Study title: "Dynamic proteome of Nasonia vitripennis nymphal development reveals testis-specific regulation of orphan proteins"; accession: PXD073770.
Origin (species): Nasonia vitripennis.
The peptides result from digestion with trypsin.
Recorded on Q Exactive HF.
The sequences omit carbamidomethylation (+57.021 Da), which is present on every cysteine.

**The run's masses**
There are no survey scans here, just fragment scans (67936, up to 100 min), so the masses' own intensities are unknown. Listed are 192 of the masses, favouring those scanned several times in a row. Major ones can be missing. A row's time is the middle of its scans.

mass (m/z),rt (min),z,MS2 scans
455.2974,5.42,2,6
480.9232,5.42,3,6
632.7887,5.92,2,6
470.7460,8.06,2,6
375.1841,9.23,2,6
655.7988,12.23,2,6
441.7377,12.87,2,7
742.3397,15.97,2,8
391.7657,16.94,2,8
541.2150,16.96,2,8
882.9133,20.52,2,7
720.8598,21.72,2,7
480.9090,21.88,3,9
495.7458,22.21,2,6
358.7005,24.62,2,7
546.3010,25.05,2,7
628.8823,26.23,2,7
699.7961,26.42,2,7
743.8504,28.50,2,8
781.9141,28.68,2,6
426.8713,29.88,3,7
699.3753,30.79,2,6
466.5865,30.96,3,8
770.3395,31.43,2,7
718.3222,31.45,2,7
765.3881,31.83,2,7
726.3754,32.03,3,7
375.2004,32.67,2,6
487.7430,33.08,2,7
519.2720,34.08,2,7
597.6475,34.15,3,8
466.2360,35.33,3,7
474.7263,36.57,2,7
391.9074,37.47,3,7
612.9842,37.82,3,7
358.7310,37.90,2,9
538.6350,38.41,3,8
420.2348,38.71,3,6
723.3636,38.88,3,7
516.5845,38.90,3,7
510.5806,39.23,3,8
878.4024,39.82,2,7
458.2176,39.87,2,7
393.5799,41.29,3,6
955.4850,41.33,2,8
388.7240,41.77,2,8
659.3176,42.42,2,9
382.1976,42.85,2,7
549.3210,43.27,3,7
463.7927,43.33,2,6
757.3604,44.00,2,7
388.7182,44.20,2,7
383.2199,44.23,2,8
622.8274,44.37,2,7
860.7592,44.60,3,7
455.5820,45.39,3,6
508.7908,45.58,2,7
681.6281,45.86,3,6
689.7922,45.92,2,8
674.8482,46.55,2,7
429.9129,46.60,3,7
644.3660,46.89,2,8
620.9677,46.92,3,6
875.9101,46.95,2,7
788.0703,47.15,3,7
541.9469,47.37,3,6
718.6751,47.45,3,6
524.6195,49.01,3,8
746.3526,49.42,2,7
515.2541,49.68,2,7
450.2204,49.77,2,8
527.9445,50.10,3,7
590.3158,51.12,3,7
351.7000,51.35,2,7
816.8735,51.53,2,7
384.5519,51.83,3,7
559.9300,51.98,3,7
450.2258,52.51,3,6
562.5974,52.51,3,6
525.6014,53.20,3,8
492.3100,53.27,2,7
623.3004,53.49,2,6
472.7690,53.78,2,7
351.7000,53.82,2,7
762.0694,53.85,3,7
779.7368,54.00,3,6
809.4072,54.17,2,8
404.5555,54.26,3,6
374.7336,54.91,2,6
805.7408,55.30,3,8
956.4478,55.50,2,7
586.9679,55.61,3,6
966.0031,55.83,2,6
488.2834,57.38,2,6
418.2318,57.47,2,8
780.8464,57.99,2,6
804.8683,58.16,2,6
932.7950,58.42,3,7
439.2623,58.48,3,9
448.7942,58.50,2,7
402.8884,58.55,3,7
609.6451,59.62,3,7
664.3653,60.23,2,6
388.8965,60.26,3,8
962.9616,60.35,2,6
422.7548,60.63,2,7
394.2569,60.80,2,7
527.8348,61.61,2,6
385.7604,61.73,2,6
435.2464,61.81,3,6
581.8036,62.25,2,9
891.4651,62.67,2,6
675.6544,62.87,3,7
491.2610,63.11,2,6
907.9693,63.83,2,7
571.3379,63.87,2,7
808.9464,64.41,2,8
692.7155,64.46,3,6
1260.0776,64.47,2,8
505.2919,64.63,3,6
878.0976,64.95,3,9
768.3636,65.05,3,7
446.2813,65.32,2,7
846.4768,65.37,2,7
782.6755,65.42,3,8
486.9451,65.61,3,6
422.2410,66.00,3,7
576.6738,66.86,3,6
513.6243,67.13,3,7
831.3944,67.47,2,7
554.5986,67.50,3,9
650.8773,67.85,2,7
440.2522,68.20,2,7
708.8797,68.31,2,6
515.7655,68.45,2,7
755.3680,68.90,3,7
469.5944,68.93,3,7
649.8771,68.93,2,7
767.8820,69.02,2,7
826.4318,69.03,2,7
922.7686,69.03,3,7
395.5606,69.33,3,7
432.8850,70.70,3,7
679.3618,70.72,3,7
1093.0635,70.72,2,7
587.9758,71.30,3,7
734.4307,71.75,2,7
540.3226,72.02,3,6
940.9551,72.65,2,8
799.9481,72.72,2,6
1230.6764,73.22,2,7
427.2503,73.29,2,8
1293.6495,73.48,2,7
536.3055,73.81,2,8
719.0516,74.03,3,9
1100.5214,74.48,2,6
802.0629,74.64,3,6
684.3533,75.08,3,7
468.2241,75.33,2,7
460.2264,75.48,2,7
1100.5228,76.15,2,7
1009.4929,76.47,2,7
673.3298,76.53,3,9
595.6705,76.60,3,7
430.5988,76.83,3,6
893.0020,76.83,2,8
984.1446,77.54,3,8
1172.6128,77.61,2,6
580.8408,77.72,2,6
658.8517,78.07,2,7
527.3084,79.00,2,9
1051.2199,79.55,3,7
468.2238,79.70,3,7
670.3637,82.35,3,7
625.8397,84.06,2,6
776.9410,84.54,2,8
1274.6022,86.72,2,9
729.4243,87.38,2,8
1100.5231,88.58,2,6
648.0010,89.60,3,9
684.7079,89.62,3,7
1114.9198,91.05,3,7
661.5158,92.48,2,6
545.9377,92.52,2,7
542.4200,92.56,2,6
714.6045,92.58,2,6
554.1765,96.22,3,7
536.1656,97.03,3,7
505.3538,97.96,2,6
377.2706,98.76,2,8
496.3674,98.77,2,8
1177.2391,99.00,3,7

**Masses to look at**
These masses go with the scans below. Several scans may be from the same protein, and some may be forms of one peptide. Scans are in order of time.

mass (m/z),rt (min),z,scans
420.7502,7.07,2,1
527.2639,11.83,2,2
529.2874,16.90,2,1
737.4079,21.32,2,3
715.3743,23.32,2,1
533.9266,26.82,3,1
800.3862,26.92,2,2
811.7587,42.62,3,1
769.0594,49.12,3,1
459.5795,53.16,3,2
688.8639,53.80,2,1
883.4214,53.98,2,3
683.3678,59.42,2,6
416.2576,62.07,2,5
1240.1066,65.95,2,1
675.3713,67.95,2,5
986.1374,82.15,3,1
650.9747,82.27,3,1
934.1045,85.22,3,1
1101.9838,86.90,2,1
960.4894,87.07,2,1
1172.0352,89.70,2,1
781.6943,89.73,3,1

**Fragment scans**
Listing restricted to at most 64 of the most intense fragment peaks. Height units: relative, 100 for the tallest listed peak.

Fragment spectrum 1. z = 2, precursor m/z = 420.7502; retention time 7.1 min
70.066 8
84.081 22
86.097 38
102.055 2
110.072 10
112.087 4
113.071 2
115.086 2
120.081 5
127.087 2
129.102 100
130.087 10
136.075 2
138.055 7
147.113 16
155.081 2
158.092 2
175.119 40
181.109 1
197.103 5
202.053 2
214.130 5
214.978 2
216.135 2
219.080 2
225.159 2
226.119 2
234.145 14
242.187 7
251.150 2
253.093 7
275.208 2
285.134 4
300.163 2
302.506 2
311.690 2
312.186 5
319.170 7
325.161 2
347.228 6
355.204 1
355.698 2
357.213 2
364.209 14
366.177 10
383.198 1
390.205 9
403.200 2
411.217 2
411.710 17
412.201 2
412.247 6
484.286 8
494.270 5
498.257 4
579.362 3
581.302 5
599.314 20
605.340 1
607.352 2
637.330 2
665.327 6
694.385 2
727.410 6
Candidate peptides:
  LKDHISK (confidence 0.99)
Fragment assignments: 84.081: immonium K-NH3, 86.097: immonium L/I, 110.072: immonium H, 129.102: y1-H2O+, 130.087: y1-NH3+, 147.113: y1+, 216.135: y2-H2O+, 225.159: b2-NH3+, 234.145: y2+, 242.187: b2+, 300.163: y5++, 347.228: y3+, 355.204: y6-H2O++, 355.698: y6-NH3++, 357.213: b3+, 364.209: y6++, 366.177: internal DHI, 484.286: y4+, 494.270: b4+, 579.362: a5+, 581.302: y5-H2O+, 599.314: y5+, 607.352: b5+, 694.385: b6+, 727.410: y6+

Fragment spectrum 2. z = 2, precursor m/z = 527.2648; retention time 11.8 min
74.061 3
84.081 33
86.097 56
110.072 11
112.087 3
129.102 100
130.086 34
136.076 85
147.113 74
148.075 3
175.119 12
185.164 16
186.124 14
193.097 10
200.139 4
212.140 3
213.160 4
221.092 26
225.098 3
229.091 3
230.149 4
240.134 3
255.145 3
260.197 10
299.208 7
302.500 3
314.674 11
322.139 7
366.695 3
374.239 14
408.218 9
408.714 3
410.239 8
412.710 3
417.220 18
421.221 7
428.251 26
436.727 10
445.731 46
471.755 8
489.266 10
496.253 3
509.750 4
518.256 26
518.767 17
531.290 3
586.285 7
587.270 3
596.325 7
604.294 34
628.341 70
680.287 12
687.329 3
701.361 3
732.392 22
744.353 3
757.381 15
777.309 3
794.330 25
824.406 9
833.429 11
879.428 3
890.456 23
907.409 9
Candidate peptides:
  YGTKDDNIK (confidence 0.99)
Fragment assignments: 74.061: immonium T, 84.081: immonium K-NH3, 86.097: immonium L/I, 129.102: y1-H2O+, 130.086: y1-NH3+, 136.076: immonium Y, 147.113: y1+, 193.097: a2+, 212.140: internal TK-H2O, 221.092: b2+, 230.149: internal TK, 260.197: y2+, 322.139: b3+, 366.695: y6++, 374.239: y3+, 408.218: y7-H2O++, 417.220: y7++, 436.727: y8-H2O++, 445.731: y8++, 489.266: y4+, 518.256: parent-H2O++, 586.285: y5-H2O+, 587.270: y5-NH3+, 604.294: y5+, 680.287: b6+, 732.392: y6+, 777.309: b7-NH3+, 794.330: b7+, 833.429: y7+, 890.456: y8+, 907.409: b8+

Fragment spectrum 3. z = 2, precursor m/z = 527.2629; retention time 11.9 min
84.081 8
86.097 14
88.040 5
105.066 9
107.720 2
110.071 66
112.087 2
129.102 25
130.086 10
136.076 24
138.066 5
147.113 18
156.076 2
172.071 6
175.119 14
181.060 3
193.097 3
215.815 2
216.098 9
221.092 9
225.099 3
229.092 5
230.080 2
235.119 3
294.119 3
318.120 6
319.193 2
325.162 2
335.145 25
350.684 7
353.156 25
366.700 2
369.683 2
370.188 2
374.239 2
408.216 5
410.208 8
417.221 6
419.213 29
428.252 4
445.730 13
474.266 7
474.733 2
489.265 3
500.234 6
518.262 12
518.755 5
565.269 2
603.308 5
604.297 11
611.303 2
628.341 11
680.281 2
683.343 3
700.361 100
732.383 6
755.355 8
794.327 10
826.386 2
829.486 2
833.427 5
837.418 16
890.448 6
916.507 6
Same precursor as scan 2 and at about the same time. Recurring here: that scan's y4+, y5+, y6+, y6++, y7+, y7++, y8+ and y8++.
Candidate peptides:
  YGTKDDNIK (confidence 0.99)
Fragment assignments: 84.081: immonium K-NH3, 86.097: immonium L/I, 88.040: immonium D, 129.102: y1-H2O+, 130.086: y1-NH3+, 136.076: immonium Y, 147.113: y1+, 193.097: a2+, 221.092: b2+, 366.700: y6++, 374.239: y3+, 408.216: y7-H2O++, 417.221: y7++, 445.730: y8++, 489.265: y4+, 518.262: parent-H2O++, 518.755: parent-NH3++, 565.269: b5+, 604.297: y5+, 680.281: b6+, 732.383: y6+, 794.327: b7+, 833.427: y7+, 890.448: y8+

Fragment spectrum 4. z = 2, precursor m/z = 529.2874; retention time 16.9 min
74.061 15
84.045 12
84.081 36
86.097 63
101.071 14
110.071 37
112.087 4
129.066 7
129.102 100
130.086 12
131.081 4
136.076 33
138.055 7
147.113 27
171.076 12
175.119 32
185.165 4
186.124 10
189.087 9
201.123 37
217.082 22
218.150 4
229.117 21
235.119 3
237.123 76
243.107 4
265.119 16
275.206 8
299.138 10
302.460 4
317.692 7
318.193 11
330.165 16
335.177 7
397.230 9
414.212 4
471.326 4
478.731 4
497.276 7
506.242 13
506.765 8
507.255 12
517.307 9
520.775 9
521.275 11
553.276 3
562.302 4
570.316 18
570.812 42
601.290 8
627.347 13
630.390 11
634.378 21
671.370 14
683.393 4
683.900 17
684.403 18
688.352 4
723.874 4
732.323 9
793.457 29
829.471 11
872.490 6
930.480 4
Candidate peptides:
  TYYLNQKK (confidence 0.99)
Fragment assignments: 74.061: a1+, 84.045: immonium Q-NH3, 84.081: immonium K-NH3, 86.097: immonium L/I, 101.071: immonium Q, 129.102: y1-H2O+, 130.086: y1-NH3+, 136.076: immonium Y, 147.113: y1+, 237.123: a2+, 265.119: b2+, 275.206: y2+, 397.230: y6++, 517.307: y4+, 520.775: parent-NH3++, 521.275: parent-NH3++ 13C, 630.390: y5+, 793.457: y6+

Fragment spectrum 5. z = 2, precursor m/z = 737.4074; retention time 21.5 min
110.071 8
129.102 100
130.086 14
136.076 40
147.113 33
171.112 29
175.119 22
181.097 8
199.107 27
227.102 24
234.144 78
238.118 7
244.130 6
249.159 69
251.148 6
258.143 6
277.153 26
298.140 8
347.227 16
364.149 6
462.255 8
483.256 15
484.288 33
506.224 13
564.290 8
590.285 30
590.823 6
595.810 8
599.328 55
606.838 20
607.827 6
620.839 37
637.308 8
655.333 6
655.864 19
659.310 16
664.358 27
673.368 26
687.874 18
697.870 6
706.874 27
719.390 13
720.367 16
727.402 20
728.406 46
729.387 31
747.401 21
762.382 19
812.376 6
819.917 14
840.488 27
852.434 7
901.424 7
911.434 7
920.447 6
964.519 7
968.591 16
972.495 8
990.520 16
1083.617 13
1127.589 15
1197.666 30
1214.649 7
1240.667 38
Relative to scan 1, the neutral mass is about 633.31 Da heavier. Shared peaks include scan 1's y1+, y2+, y3+, y4+ and y6+. Moved by the same mass: scan 1's b3+ to 990.520 (b8+ here), b4+ to 1127.589 (b9+ here), b5+ to 1240.667 (b10+ here).
Candidate peptides:
  YLNDKLKDHISK (confidence 0.99)
Fragment assignments: 110.071: immonium H, 129.102: y1-H2O+, 130.086: y1-NH3+, 136.076: immonium Y, 147.113: y1+, 234.144: y2+, 244.130: internal DK, 249.159: a2+, 251.148: internal HI, 277.153: b2+, 347.227: y3+, 484.288: y4+, 506.224: b4+, 564.290: b9++, 590.823: y10-NH3++, 599.328: y10++, 620.839: b10++, 655.864: y11++, 664.358: b11++, 727.402: y6+, 728.406: parent-H2O++, 729.387: b6-H2O+, 747.401: b6+, 840.488: y7+, 968.591: y8+, 990.520: b8+, 1083.617: y9+, 1127.589: b9+, 1197.666: y10+, 1240.667: b10+

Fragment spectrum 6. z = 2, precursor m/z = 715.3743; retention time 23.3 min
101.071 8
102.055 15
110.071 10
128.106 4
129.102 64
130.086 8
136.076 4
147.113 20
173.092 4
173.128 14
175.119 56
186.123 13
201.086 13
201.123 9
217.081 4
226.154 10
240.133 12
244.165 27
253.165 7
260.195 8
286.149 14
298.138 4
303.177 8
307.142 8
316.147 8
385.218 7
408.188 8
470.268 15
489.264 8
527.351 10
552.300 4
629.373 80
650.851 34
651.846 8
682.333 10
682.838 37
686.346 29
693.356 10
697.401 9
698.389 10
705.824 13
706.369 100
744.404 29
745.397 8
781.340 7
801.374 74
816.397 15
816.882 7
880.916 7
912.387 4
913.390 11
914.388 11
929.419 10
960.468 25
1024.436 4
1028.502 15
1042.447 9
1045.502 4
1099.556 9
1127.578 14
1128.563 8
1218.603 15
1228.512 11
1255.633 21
Candidate peptides:
  EALRTDDQVVQR (confidence 0.99)
Fragment assignments: 101.071: immonium Q, 102.055: a1+, 173.092: a2+, 175.119: y1+, 201.086: b2+, 217.081: internal TD, 286.149: y2-NH3+, 303.177: y2+, 385.218: y3-NH3+, 470.268: b4+, 629.373: y5+, 650.851: y11++, 686.346: b6+, 706.369: parent-H2O++, 744.404: y6+, 801.374: b7+, 929.419: b8+, 960.468: y8+, 1028.502: b9+, 1099.556: y9-NH3+, 1127.578: b10+, 1255.633: b11+

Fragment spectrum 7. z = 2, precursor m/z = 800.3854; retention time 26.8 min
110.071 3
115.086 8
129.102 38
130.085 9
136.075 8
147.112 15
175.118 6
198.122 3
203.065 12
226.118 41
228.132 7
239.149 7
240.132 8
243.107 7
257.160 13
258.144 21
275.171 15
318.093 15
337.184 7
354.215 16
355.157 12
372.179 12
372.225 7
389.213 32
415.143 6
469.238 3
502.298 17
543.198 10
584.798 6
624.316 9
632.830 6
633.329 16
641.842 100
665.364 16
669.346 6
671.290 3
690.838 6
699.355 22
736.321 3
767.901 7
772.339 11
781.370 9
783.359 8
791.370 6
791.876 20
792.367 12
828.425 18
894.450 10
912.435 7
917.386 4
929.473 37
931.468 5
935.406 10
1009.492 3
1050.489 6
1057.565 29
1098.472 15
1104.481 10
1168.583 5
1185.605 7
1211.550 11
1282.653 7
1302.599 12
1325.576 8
Candidate peptides:
  SDDPQKTYYLNQK (confidence 0.99)
Fragment assignments: 129.102: y1-H2O+, 130.085: y1-NH3+, 136.075: immonium Y, 147.112: y1+, 198.122: internal PQ-CO, 203.065: b2+, 226.118: internal PQ, 228.132: internal LN, 243.107: internal NQ, 257.160: y2-H2O+, 258.144: y2-NH3+, 275.171: y2+, 318.093: b3+, 354.215: internal PQK, 389.213: y3+, 415.143: b4+, 469.238: internal DPQK, 502.298: y4+, 543.198: b5+, 584.798: y9-NH3++, 632.830: y10-H2O++, 633.329: y10-NH3++, 641.842: y10++, 665.364: y5+, 671.290: b6+, 690.838: y11-NH3++, 699.355: y11++, 772.339: b7+, 791.370: parent-H2O++, 791.876: parent-NH3++, 828.425: y6+, 912.435: y7-NH3+, 917.386: b8-H2O+, 929.473: y7+, 935.406: b8+, 1057.565: y8+, 1098.472: b9+, 1168.583: y9-NH3+, 1185.605: y9+, 1211.550: b10+, 1325.576: b11+

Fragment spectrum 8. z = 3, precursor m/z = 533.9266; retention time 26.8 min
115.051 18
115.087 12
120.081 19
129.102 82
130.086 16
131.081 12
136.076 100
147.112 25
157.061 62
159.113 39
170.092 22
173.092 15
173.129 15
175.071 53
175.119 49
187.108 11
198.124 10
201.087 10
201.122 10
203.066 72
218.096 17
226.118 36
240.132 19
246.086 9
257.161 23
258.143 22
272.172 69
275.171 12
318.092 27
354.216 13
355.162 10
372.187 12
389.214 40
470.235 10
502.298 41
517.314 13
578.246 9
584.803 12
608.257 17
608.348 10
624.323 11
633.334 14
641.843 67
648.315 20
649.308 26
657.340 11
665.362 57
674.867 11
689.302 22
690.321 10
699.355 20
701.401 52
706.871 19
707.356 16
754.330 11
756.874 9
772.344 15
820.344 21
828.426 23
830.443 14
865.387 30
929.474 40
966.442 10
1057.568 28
The same neutral mass as scan 7, in a different charge state and at about the same time. Shared peaks include scan 7's y3+, y4+, y5+, y6+, y7+, y8+, y10++ and y11++.
Candidate peptides:
  SDDPQKTYYLNQK (confidence 0.99)
Fragment assignments: 129.102: y1-H2O+, 130.086: y1-NH3+, 136.076: immonium Y, 147.112: y1+, 175.071: a2+, 198.124: internal PQ-CO, 203.066: b2+, 226.118: internal PQ, 257.161: y2-H2O+, 258.143: y2-NH3+, 275.171: y2+, 318.092: b3+, 354.216: internal PQK, 372.187: y3-NH3+, 389.214: y3+, 502.298: y4+, 584.803: y9-NH3++, 633.334: y10-NH3++, 641.843: y10++, 665.362: y5+, 699.355: y11++, 754.330: b7-H2O+, 756.874: y12++, 772.344: b7+, 828.426: y6+, 929.474: y7+, 1057.568: y8+

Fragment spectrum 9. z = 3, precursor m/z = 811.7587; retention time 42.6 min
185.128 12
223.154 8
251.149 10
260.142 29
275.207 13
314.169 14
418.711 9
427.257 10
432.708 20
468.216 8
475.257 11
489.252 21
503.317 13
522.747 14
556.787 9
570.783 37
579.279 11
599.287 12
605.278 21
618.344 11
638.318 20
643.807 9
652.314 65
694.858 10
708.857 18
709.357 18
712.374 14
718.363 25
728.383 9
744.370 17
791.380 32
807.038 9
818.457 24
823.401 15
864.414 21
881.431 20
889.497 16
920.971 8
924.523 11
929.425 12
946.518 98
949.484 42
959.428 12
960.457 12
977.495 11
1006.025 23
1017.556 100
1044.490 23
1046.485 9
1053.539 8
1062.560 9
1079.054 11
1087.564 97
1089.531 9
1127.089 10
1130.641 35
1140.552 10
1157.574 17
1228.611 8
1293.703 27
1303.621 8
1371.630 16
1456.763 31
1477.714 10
Candidate peptides:
  MKPNQQHIYYIAGASIDEVKK (confidence 0.99)
Fragment assignments: 185.128: internal IA, 223.154: internal HI-CO, 251.149: internal HI, 260.142: b2+, 275.207: y2+, 432.708: b7++, 468.216: internal PNQQ, 489.252: b8++, 503.317: y4+, 570.783: b9++, 605.278: internal PNQQH, 618.344: y5+, 643.807: b10-NH3++, 652.314: b10++, 708.857: b11++, 709.357: b11++ 13C, 718.363: internal PNQQHI, 744.370: b12++, 818.457: y7+, 864.414: b7+, 889.497: y8+, 946.518: y9+, 977.495: b8+, 1017.556: y10+, 1079.054: y19-NH3++, 1087.564: y19++, 1130.641: y11+, 1140.552: b9+, 1293.703: y12+, 1303.621: b10+, 1456.763: y13+
Likely also present: RNDNVLVLCETYHQDM[Oxidation]SPTK, 3+, precursor 812.72. Ions: 579.279: y5+, 599.287: b5+, 712.374: b6+, 924.523: b8+, 959.428: y8+, 1477.714: b12+

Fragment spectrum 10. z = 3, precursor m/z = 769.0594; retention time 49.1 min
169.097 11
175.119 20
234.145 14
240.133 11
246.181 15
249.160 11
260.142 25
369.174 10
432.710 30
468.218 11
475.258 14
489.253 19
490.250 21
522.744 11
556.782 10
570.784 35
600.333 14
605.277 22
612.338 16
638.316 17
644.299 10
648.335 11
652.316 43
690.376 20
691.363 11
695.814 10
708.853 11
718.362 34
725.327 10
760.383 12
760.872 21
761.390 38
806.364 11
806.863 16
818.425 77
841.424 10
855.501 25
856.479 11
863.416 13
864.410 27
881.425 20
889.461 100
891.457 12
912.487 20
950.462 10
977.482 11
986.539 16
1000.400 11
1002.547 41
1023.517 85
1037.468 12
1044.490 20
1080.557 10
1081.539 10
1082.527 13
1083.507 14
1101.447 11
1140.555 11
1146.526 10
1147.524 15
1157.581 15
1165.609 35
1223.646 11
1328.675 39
Against scan 9, this peptide measures about 128.10 Da lighter. Shared peaks include scan 9's b2+, b7+, b7++, b8++, b9+, b9++, b10++ and b11++. Moved by the same mass: that scan's y5+ to 490.250 (y4+ here), y9+ to 818.425 (y8+ here), y10+ to 889.461 (y9+ here), y11+ to 1002.547 (y10+ here), y12+ to 1165.609 (y11+ here).
Candidate peptides:
  MKPNQQHIYYIAGASIDEVK (confidence 0.99)
Fragment assignments: 246.181: y2+, 260.142: b2+, 432.710: b7++, 468.218: internal PNQQ, 489.253: b8++, 490.250: y4+, 570.784: b9++, 605.277: internal PNQQH, 652.316: b10++, 708.853: b11++, 718.362: internal PNQQHI, 818.425: y8+, 864.410: b7+, 889.461: y9+, 1002.547: y10+, 1023.517: y18++, 1140.555: b9+, 1165.609: y11+, 1328.675: y12+

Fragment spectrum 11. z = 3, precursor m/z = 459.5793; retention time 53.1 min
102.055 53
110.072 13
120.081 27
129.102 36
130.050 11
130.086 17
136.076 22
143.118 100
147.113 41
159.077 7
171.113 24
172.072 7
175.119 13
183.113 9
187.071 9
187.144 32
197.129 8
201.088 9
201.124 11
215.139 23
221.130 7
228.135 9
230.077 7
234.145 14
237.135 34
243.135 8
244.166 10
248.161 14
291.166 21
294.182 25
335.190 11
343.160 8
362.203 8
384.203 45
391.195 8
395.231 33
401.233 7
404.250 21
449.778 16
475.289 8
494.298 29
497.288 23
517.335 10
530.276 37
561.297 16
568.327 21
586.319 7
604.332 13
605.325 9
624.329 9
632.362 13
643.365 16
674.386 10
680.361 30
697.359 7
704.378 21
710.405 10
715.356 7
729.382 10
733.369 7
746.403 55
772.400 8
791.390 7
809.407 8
Candidate peptides:
  VHFIAEGEVTFK (confidence 0.99)
Fragment assignments: 102.055: immonium E, 110.072: immonium H, 120.081: immonium F, 129.102: y1-H2O+, 130.086: y1-NH3+, 147.113: y1+, 237.135: b2+, 294.182: y2+, 384.203: b3+, 395.231: y3+, 494.298: y4+, 497.288: b4+, 568.327: b5+, 605.325: y5-H2O+, 680.361: y6+, 791.390: y7-H2O+, 809.407: y7+
Likely also present: GLNDILGSK, 2+, precursor 458.76. Ions: 171.113: b2+, 234.145: y2+, 291.166: y3+, 404.250: y4+, 517.335: y5+, 632.362: y6+, 746.403: y7+

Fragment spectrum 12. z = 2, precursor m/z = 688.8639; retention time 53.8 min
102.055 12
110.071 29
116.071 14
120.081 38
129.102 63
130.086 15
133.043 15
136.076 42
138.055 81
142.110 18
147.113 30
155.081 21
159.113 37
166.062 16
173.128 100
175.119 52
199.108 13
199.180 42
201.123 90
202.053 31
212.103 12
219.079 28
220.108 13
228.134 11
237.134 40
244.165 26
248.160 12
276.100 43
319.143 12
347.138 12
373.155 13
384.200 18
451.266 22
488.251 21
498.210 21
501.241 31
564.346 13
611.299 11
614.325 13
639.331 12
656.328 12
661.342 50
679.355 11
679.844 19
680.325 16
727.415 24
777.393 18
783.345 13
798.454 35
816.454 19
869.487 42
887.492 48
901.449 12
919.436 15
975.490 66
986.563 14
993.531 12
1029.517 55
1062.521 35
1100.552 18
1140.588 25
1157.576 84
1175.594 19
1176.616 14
Candidate peptides:
  TVLSPTYLPNDR picked at isotope +1 (confidence 0.85)
Fragment assignments: 136.076: immonium Y, 173.128: a2+, 175.119: y1+, 201.123: b2+, 488.251: y8++, 501.241: y4+, 614.325: y5+, 679.355: parent-H2O++, 679.844: parent-NH3++, 777.393: y6+, 975.490: y8+, 1062.521: y9+, 1175.594: y10+

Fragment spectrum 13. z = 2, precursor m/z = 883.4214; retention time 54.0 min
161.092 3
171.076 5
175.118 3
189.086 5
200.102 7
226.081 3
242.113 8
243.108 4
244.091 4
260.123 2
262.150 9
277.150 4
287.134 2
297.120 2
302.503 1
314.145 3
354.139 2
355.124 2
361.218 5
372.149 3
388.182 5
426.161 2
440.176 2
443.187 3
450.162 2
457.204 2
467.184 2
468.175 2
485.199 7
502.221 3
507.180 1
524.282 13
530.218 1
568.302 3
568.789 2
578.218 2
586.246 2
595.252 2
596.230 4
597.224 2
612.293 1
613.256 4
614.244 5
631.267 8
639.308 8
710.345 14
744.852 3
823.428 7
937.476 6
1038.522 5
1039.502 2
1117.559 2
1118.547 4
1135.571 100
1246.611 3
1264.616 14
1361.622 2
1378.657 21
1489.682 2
Candidate peptides:
  TSAQNEPTNLADYVSR (confidence 0.99)
Fragment assignments: 161.092: a2+, 171.076: b2-H2O+, 175.118: y1+, 189.086: b2+, 200.102: internal AQ, 226.081: internal NE-H2O, 242.113: b3-H2O+, 243.108: internal QN, 244.091: internal NE, 260.123: b3+, 262.150: y2+, 287.134: internal SAQ, 314.145: internal AQN, 354.139: internal QNE-H2O, 361.218: y3+, 372.149: internal QNE, 388.182: b4+, 443.187: internal AQNE, 485.199: b5-NH3+, 502.221: b5+, 524.282: y4+, 612.293: internal PTNLAD, 613.256: b6-H2O+, 614.244: b6-NH3+, 631.267: b6+, 639.308: y5+, 710.345: y6+, 744.852: y13-H2O++, 823.428: y7+, 937.476: y8+, 1038.522: y9+, 1117.559: y10-H2O+, 1118.547: y10-NH3+, 1135.571: y10+, 1246.611: y11-H2O+, 1264.616: y11+, 1361.622: y12-NH3+, 1378.657: y12+, 1489.682: y13-NH3+

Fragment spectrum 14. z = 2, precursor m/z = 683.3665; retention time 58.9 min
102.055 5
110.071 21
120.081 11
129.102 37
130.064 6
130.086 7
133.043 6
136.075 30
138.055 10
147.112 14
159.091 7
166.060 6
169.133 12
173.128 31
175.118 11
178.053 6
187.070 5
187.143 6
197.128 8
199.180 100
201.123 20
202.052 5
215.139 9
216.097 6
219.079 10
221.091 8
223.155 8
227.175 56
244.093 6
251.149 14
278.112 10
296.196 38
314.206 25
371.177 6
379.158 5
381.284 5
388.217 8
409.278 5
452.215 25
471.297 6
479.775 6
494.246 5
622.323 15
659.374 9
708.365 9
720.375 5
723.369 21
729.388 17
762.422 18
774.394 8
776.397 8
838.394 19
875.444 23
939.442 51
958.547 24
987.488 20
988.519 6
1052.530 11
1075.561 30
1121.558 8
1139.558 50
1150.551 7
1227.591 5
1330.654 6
Candidate peptides:
  ILSITDTGIGM[Oxidation]TK (confidence 0.99)
Fragment assignments: 129.102: y1-H2O+, 130.086: y1-NH3+, 147.112: y1+, 173.128: internal LS-CO, 187.143: internal IT-CO, 197.128: internal IT-H2O, 199.180: a2+, 201.123: internal LS, 215.139: internal IT, 227.175: b2+, 296.196: b3-H2O+, 314.206: b3+, 388.217: y4-CH4SO+, 409.278: b4-H2O+, 452.215: y4+, 622.323: y6+, 659.374: y7-CH4SO+, 723.369: y7+, 774.394: y8-CH4SO+, 838.394: y8+, 875.444: y9-CH4SO+, 939.442: y9+, 1052.530: y10+, 1075.561: y11-CH4SO+, 1139.558: y11+

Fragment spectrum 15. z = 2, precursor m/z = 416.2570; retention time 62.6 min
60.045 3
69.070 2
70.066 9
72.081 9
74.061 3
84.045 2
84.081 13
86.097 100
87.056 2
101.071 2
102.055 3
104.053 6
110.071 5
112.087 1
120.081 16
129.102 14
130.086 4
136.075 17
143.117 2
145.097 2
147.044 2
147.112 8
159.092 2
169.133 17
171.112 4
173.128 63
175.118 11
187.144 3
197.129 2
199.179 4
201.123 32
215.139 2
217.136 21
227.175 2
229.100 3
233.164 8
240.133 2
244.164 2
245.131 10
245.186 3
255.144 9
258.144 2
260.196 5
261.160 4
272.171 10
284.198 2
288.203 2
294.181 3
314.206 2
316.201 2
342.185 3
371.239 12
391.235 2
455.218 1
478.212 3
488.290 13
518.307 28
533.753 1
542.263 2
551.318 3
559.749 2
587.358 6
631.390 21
Candidate peptides:
  SLLFVPR (confidence 0.99)
Fragment assignments: 60.045: a1+, 70.066: immonium P, 72.081: immonium V, 86.097: immonium L/I, 112.087: immonium R-NH3, 120.081: immonium F, 169.133: internal VP-CO, 173.128: a2+, 175.118: y1+, 197.129: internal VP, 199.179: internal LL-CO, 201.123: b2+, 227.175: internal LL, 233.164: internal LF-CO, 255.144: y2-NH3+, 261.160: internal LF, 272.171: y2+, 314.206: b3+, 316.201: y5++, 371.239: y3+, 518.307: y4+, 631.390: y5+

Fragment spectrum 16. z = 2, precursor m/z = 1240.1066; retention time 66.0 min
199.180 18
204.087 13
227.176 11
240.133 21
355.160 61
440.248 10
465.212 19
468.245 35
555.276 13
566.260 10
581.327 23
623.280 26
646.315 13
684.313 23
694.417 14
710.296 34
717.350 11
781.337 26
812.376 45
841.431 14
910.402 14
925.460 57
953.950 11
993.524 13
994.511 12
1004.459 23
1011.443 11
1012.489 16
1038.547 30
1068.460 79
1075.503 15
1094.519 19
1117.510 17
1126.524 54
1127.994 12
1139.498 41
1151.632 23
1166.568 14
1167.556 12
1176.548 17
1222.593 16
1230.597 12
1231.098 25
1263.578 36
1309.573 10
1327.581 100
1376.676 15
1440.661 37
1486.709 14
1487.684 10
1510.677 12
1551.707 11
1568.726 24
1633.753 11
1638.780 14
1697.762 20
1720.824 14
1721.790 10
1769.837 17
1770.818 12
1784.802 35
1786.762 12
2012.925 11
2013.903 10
Candidate peptides:
  GTTISLHMKDEASDFLEQDTIK (confidence 0.80)
Fragment assignments: 841.431: b8+, 953.950: y16++, 993.524: y8+, 1231.098: parent-H2O++, 1486.709: b14+, 1510.677: y13+, 1633.753: b15+, 1638.780: y14+, 1769.837: y15+

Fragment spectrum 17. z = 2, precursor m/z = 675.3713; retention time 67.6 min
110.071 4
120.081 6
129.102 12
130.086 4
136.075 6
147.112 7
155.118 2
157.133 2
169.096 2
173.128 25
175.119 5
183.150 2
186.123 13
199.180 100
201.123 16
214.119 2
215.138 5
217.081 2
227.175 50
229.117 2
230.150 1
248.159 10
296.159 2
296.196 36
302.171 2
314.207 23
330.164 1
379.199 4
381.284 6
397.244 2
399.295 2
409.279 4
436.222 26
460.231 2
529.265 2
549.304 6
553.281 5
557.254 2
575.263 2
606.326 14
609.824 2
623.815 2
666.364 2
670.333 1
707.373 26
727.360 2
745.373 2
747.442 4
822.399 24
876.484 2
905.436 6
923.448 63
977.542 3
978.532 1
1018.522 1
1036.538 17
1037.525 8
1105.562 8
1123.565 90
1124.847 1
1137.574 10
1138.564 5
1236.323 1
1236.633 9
Compared with scan 14, the neutral mass is about 15.99 Da lighter. Recurring here: that scan's b2+, b3+ and y1+. Shifted by that mass: scan 14's y4+ to 436.222, y6+ to 606.326, y7+ to 707.373, y8+ to 822.399, y9+ to 923.448.
Candidate peptides:
  ILSITDTGIGMTK (confidence 0.99)
Fragment assignments: 129.102: y1-H2O+, 130.086: y1-NH3+, 147.112: y1+, 173.128: internal LS-CO, 199.180: a2+, 201.123: internal LS, 215.138: internal IT, 217.081: internal TD, 227.175: b2+, 230.150: y2-H2O+, 248.159: y2+, 296.196: b3-H2O+, 302.171: internal SIT, 314.207: b3+, 330.164: internal ITD, 379.199: y3+, 409.279: b4-H2O+, 436.222: y4+, 549.304: y5+, 553.281: y11-H2O++, 606.326: y6+, 609.824: y12-H2O++, 666.364: parent-H2O++, 707.373: y7+, 822.399: y8+, 905.436: y9-H2O+, 923.448: y9+, 1018.522: y10-H2O+, 1036.538: y10+, 1105.562: y11-H2O+, 1123.565: y11+

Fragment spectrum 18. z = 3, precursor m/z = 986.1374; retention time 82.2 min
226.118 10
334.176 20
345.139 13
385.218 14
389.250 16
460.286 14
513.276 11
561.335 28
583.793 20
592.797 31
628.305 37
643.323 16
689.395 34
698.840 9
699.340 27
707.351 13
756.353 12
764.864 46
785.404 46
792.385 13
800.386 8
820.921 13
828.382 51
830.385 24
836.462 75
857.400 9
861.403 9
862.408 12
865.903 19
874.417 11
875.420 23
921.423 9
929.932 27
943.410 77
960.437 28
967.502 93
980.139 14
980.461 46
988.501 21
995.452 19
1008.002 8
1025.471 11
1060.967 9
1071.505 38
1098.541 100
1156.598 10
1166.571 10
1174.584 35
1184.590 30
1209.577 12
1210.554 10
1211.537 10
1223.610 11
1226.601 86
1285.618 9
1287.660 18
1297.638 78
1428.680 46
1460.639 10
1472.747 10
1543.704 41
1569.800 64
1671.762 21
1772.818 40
Candidate peptides:
  RVEQDAEDKITQDMAQMMFQTATLR (confidence 0.99)
Fragment assignments: 345.139: internal TQD, 385.218: b3+, 389.250: y3+, 460.286: y4+, 513.276: b4+, 561.335: y5+, 583.793: b10-H2O++, 592.797: b10++, 628.305: b5+, 643.323: b11++, 689.395: y6+, 698.840: b12-NH3++, 699.340: b6+, 707.351: b12++, 756.353: b13-NH3++, 764.864: b13++, 800.386: a7+, 828.382: b7+, 830.385: b14++, 836.462: y7+, 865.903: b15++, 921.423: b16-NH3++, 929.932: b16++, 943.410: b8+, 967.502: y8+, 980.139: parent-H2O+++, 980.461: parent-NH3+++, 995.452: b17++, 1060.967: b18++, 1071.505: b9+, 1098.541: y9+, 1156.598: a10+, 1166.571: b10-H2O+, 1184.590: b10+, 1209.577: y10-NH3+, 1226.601: y10+, 1297.638: y11+, 1428.680: y12+, 1543.704: y13+, 1671.762: y14+, 1772.818: y15+

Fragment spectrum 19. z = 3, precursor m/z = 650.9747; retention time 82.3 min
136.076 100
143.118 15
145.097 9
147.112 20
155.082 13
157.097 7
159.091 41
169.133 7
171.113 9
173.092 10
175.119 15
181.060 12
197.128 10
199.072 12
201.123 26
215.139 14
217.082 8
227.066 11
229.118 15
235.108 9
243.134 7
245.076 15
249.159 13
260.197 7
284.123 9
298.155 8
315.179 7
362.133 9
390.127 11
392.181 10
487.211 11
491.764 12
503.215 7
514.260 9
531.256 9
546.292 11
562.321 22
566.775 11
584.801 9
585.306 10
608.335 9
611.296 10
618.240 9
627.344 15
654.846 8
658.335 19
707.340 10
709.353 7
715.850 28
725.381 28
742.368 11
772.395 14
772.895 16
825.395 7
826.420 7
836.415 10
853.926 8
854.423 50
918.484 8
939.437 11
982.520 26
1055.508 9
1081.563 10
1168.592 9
Candidate peptides:
  EDYLDFWKEYSTNIK (confidence 0.99)
Fragment assignments: 136.076: immonium Y, 147.112: y1+, 159.091: immonium W, 201.123: internal LD-CO, 217.082: a2+, 227.066: b2-H2O+, 229.118: internal LD, 245.076: b2+, 260.197: y2+, 315.179: internal WK, 390.127: b3-H2O+, 392.181: internal DYL, 491.764: y8++, 503.215: b4-H2O+, 562.321: y5+, 584.801: y9++, 585.306: y9++ 13C, 618.240: b5-H2O+, 658.335: y10++, 707.340: y11-NH3++, 715.850: y11++, 725.381: y6+, 772.395: y12++, 772.895: y12++ 13C, 836.415: y7-H2O+, 853.926: y13++, 854.423: y7+, 982.520: y8+, 1168.592: y9+

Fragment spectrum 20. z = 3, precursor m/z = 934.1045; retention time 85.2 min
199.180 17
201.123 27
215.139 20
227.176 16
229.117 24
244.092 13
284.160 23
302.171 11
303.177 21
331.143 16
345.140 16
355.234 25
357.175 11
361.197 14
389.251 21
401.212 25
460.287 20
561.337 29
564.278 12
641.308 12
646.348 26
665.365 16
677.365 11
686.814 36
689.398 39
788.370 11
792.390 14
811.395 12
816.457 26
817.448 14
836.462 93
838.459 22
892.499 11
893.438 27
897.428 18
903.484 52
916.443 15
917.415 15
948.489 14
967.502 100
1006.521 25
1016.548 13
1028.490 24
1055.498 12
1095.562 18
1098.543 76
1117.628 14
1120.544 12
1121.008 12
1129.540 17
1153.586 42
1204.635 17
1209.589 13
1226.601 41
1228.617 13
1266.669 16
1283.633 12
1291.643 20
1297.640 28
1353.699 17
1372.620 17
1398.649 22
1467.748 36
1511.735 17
Relative to scan 18, this peptide measures about 156.10 Da lighter. Recurring here: scan 18's y4+, y5+, y6+, y7+, y8+, y9+, y10+ and y11+. Shifted by that mass, divided by the ion's charge: that scan's b3+ to 229.117 (b2+ here), b4+ to 357.175 (b3+ here), b10+ to 1028.490 (b9+ here), b13++ to 686.814 (b12++ here).
Candidate peptides:
  VEQDAEDKITQDMAQMMFQTATLR (confidence 0.99)
Fragment assignments: 201.123: a2+, 215.139: internal IT, 229.117: b2+, 244.092: internal QD, 331.143: internal MAQ, 345.140: internal TQD, 357.175: b3+, 389.251: y3+, 460.287: y4+, 561.337: y5+, 686.814: b12++, 689.398: y6+, 836.462: y7+, 967.502: y8+, 1028.490: b9+, 1098.543: y9+, 1129.540: b10+, 1226.601: y10+, 1297.640: y11+, 1372.620: b12+
Likely also present: STLVNSLFLTDLYPER, 2+, precursor 934.50. Ions: 302.171: b3+, 401.212: y3+, 564.278: y4+, 677.365: y5+, 792.390: y6+, 893.438: y7+, 1006.521: y8+, 1153.586: y9+, 1266.669: y10+, 1353.699: y11+, 1467.748: y12+

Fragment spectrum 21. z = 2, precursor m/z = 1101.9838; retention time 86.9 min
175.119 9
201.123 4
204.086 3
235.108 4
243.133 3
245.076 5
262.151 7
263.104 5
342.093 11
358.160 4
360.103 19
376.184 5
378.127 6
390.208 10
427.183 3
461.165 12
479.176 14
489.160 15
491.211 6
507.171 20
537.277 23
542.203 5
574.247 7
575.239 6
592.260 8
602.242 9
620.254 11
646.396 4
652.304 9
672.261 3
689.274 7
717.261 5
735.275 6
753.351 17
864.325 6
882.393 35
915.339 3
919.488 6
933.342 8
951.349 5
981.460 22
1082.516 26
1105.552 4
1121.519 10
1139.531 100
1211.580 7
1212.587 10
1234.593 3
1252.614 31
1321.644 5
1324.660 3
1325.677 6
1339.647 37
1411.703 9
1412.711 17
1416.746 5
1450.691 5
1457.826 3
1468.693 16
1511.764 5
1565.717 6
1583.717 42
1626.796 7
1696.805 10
Candidate peptides:
  EDDFIDESIGTVETDFGASR (confidence 0.99)
Fragment assignments: 175.119: y1+, 201.123: internal SI, 235.108: internal DF-CO, 245.076: b2+, 262.151: y2+, 263.104: internal DF, 342.093: b3-H2O+, 358.160: internal IDE, 360.103: b3+, 376.184: internal DFI, 378.127: internal DDF, 390.208: y4+, 479.176: a4+, 489.160: b4-H2O+, 491.211: internal DDFI, 507.171: b4+, 537.277: y5+, 592.260: a5+, 602.242: b5-H2O+, 620.254: b5+, 652.304: y6+, 735.275: b6+, 753.351: y7+, 864.325: b7+, 882.393: y8+, 933.342: b8-H2O+, 951.349: b8+, 981.460: y9+, 1082.516: y10+, 1121.519: y11-H2O+, 1139.531: y11+, 1234.593: y12-H2O+, 1252.614: y12+, 1321.644: y13-H2O+, 1339.647: y13+, 1468.693: y14+, 1565.717: y15-H2O+, 1583.717: y15+, 1696.805: y16+

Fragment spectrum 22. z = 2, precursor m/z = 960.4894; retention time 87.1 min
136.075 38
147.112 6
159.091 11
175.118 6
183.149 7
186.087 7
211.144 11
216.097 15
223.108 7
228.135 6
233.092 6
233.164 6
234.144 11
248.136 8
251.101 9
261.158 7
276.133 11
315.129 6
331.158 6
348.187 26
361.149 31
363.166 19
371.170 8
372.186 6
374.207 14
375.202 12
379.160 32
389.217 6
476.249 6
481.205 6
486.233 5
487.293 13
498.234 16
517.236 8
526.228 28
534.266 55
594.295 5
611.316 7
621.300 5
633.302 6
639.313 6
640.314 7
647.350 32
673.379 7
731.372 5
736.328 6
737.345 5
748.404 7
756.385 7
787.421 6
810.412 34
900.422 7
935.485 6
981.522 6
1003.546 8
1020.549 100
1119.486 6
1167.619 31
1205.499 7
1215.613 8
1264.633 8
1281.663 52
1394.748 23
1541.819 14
Candidate peptides:
  YSQFINFPIYLWNSK (confidence 0.99)
Fragment assignments: 136.075: immonium Y, 147.112: y1+, 159.091: immonium W, 183.149: internal PI-CO, 211.144: internal PI, 216.097: internal SQ, 223.108: a2+, 228.135: internal IN, 233.092: b2-H2O+, 233.164: internal FI-CO, 234.144: y2+, 251.101: b2+, 261.158: internal FI, 276.133: internal QF, 331.158: y3-NH3+, 348.187: y3+, 361.149: b3-H2O+, 363.166: internal SQF, 374.207: internal PIY, 375.202: internal FIN, 379.160: b3+, 389.217: internal QFI, 476.249: internal SQFI, 487.293: internal PIYL, 498.234: a4+, 517.236: y4-NH3+, 526.228: b4+, 534.266: y4+, 611.316: a5+, 621.300: b5-H2O+, 639.313: b5+, 647.350: y5+, 736.328: b6-NH3+, 810.412: y6+, 900.422: b7+, 1020.549: y8+, 1167.619: y9+, 1264.633: y10-NH3+, 1281.663: y10+, 1394.748: y11+, 1541.819: y12+

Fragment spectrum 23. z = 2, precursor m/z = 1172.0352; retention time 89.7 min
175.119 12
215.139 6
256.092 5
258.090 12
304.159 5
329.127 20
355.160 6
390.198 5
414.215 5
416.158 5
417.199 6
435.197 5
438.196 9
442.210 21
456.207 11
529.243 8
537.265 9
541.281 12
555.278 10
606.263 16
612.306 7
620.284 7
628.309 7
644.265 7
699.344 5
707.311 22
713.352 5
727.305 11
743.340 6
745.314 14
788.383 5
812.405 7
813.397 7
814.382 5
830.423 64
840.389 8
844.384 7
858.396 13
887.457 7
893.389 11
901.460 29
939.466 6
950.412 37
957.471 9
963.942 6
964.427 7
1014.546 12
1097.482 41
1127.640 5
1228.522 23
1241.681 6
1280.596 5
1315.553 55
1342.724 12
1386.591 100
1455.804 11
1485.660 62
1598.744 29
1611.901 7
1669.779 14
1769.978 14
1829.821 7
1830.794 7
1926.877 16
Candidate peptides:
  LTDSPCALVASMFGWTGNMER (confidence 0.99)
Fragment assignments: 175.119: y1+, 215.139: b2+, 258.090: internal PC, 304.159: y2+, 329.127: internal PCA, 416.158: internal SPCA, 417.199: b4+, 435.197: y3+, 442.210: internal PCAL, 541.281: internal PCALV, 606.263: y5+, 707.311: y6+, 727.305: b7-H2O+, 743.340: y13++, 745.314: b7+, 840.389: b8-H2O+, 858.396: b8+, 893.389: y7+, 939.466: b9-H2O+, 950.412: y8+, 957.471: b9+, 963.942: y17++, 1097.482: y9+, 1228.522: y10+, 1315.553: y11+, 1386.591: y12+, 1485.660: y13+, 1598.744: y14+, 1669.779: y15+, 1829.821: y16+, 1926.877: y17+
Likely also present: DGTVTVGTGVITNLLAPLTENEK, 2+, precursor 1171.63. Ions: 390.198: y3+, 620.284: y5+, 788.383: b9+, 830.423: y7+, 901.460: y8+, 1014.546: y9+, 1342.724: y12+, 1455.804: y13+, 1611.901: y15+

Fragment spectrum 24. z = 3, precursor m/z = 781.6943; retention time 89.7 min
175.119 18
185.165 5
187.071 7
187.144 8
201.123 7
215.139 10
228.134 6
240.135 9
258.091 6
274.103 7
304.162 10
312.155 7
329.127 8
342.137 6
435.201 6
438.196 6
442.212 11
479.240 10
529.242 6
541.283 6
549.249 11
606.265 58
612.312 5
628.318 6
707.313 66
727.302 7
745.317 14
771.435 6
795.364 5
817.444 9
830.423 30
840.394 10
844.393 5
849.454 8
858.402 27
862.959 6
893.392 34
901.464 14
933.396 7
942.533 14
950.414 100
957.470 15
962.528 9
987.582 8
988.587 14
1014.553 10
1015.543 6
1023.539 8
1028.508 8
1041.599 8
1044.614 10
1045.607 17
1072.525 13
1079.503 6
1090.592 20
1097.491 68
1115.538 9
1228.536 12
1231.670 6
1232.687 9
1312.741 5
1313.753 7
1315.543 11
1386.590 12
Same neutral mass as scan 23, in a different charge state and at about the same time. Recurring here: scan 23's y3+, y5+, y6+, y7+, y8+, y9+, y11+ and y12+.
Candidate peptides:
  LTDSPCALVASMFGWTGNMER (confidence 0.99)
Fragment assignments: 175.119: y1+, 187.144: a2+, 215.139: b2+, 258.091: internal PC, 304.162: y2+, 312.155: b3-H2O+, 329.127: internal PCA, 435.201: y3+, 438.196: y7-H2O++, 442.212: internal PCAL, 541.283: internal PCALV, 549.249: y4+, 606.265: y5+, 612.312: internal PCALVA, 707.313: y6+, 727.302: b7-H2O+, 745.317: b7+, 840.394: b8-H2O+, 858.402: b8+, 893.392: y7+, 933.396: y8-NH3+, 950.414: y8+, 957.470: b9+, 1028.508: b10+, 1097.491: y9+, 1115.538: b11+, 1315.543: y11+, 1386.590: y12+

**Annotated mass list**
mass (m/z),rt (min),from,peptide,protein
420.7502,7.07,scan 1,LKDHISK,Heat shock protein 83 (A0A7M7G1R4)
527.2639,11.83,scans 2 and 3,YGTKDDNIK,Heat shock protein 83 (A0A7M7G1R4)
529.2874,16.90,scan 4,TYYLNQKK,Heat shock protein 83 (A0A7M7G1R4)
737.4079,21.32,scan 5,YLNDKLKDHISK,Heat shock protein 83 (A0A7M7G1R4)
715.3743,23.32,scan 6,EALRTDDQVVQR,Heat shock protein 83 (A0A7M7G1R4)
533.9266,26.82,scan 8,SDDPQKTYYLNQK,Heat shock protein 83 (A0A7M7G1R4)
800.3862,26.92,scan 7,SDDPQKTYYLNQK,Heat shock protein 83 (A0A7M7G1R4)
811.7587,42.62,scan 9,MKPNQQHIYYIAGASIDEVKK,Heat shock protein 83 (A0A7M7G1R4)
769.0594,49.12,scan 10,MKPNQQHIYYIAGASIDEVK,Heat shock protein 83 (A0A7M7G1R4)
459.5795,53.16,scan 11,VHFIAEGEVTFK,Heat shock protein 83 (A0A7M7G1R4)
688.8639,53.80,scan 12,TVLSPTYLPNDR picked at isotope +1,-
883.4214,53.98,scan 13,TSAQNEPTNLADYVSR,Heat shock protein 83 (A0A7M7G1R4)
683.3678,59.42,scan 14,ILSITDTGIGM[Oxidation]TK,Heat shock protein 83 (A0A7M7G1R4)
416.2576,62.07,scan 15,SLLFVPR,Heat shock protein 83 (A0A7M7G1R4)
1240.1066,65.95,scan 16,GTTISLHMKDEASDFLEQDTIK (uncertain),"Heat shock protein 83 (A0A7M7G1R4), if the peptide is right"
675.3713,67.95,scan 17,ILSITDTGIGMTK,Heat shock protein 83 (A0A7M7G1R4)
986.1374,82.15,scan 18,RVEQDAEDKITQDMAQMMFQTATLR,Heat shock protein 83 (A0A7M7G1R4)
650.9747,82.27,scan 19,EDYLDFWKEYSTNIK,Heat shock protein 83 (A0A7M7G1R4)
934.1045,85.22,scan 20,VEQDAEDKITQDMAQMMFQTATLR,Heat shock protein 83 (A0A7M7G1R4)
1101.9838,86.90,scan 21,EDDFIDESIGTVETDFGASR,Heat shock protein 83 (A0A7M7G1R4)
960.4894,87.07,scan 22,YSQFINFPIYLWNSK,Heat shock protein 83 (A0A7M7G1R4)
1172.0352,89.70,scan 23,LTDSPCALVASMFGWTGNMER,Heat shock protein 83 (A0A7M7G1R4)
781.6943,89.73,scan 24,LTDSPCALVASMFGWTGNMER,Heat shock protein 83 (A0A7M7G1R4)

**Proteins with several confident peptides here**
- Scans 1, 2, 3, 4, 5, 6, 7, 8, 9, 10, 11, 13, 14, 15, 17, 18, 19, 20, 21, 22, 23 and 24: 18 peptides of Heat shock protein 83 (100114164, A0A7M7G1R4). These scans cover residues 21-52, 145-157, 271-285, 378-396, 406-414, 482-496, 517-553, 623-634, 641-661, 671-684 and 701-725 of its 790 residues. Scan 16 may belong here too.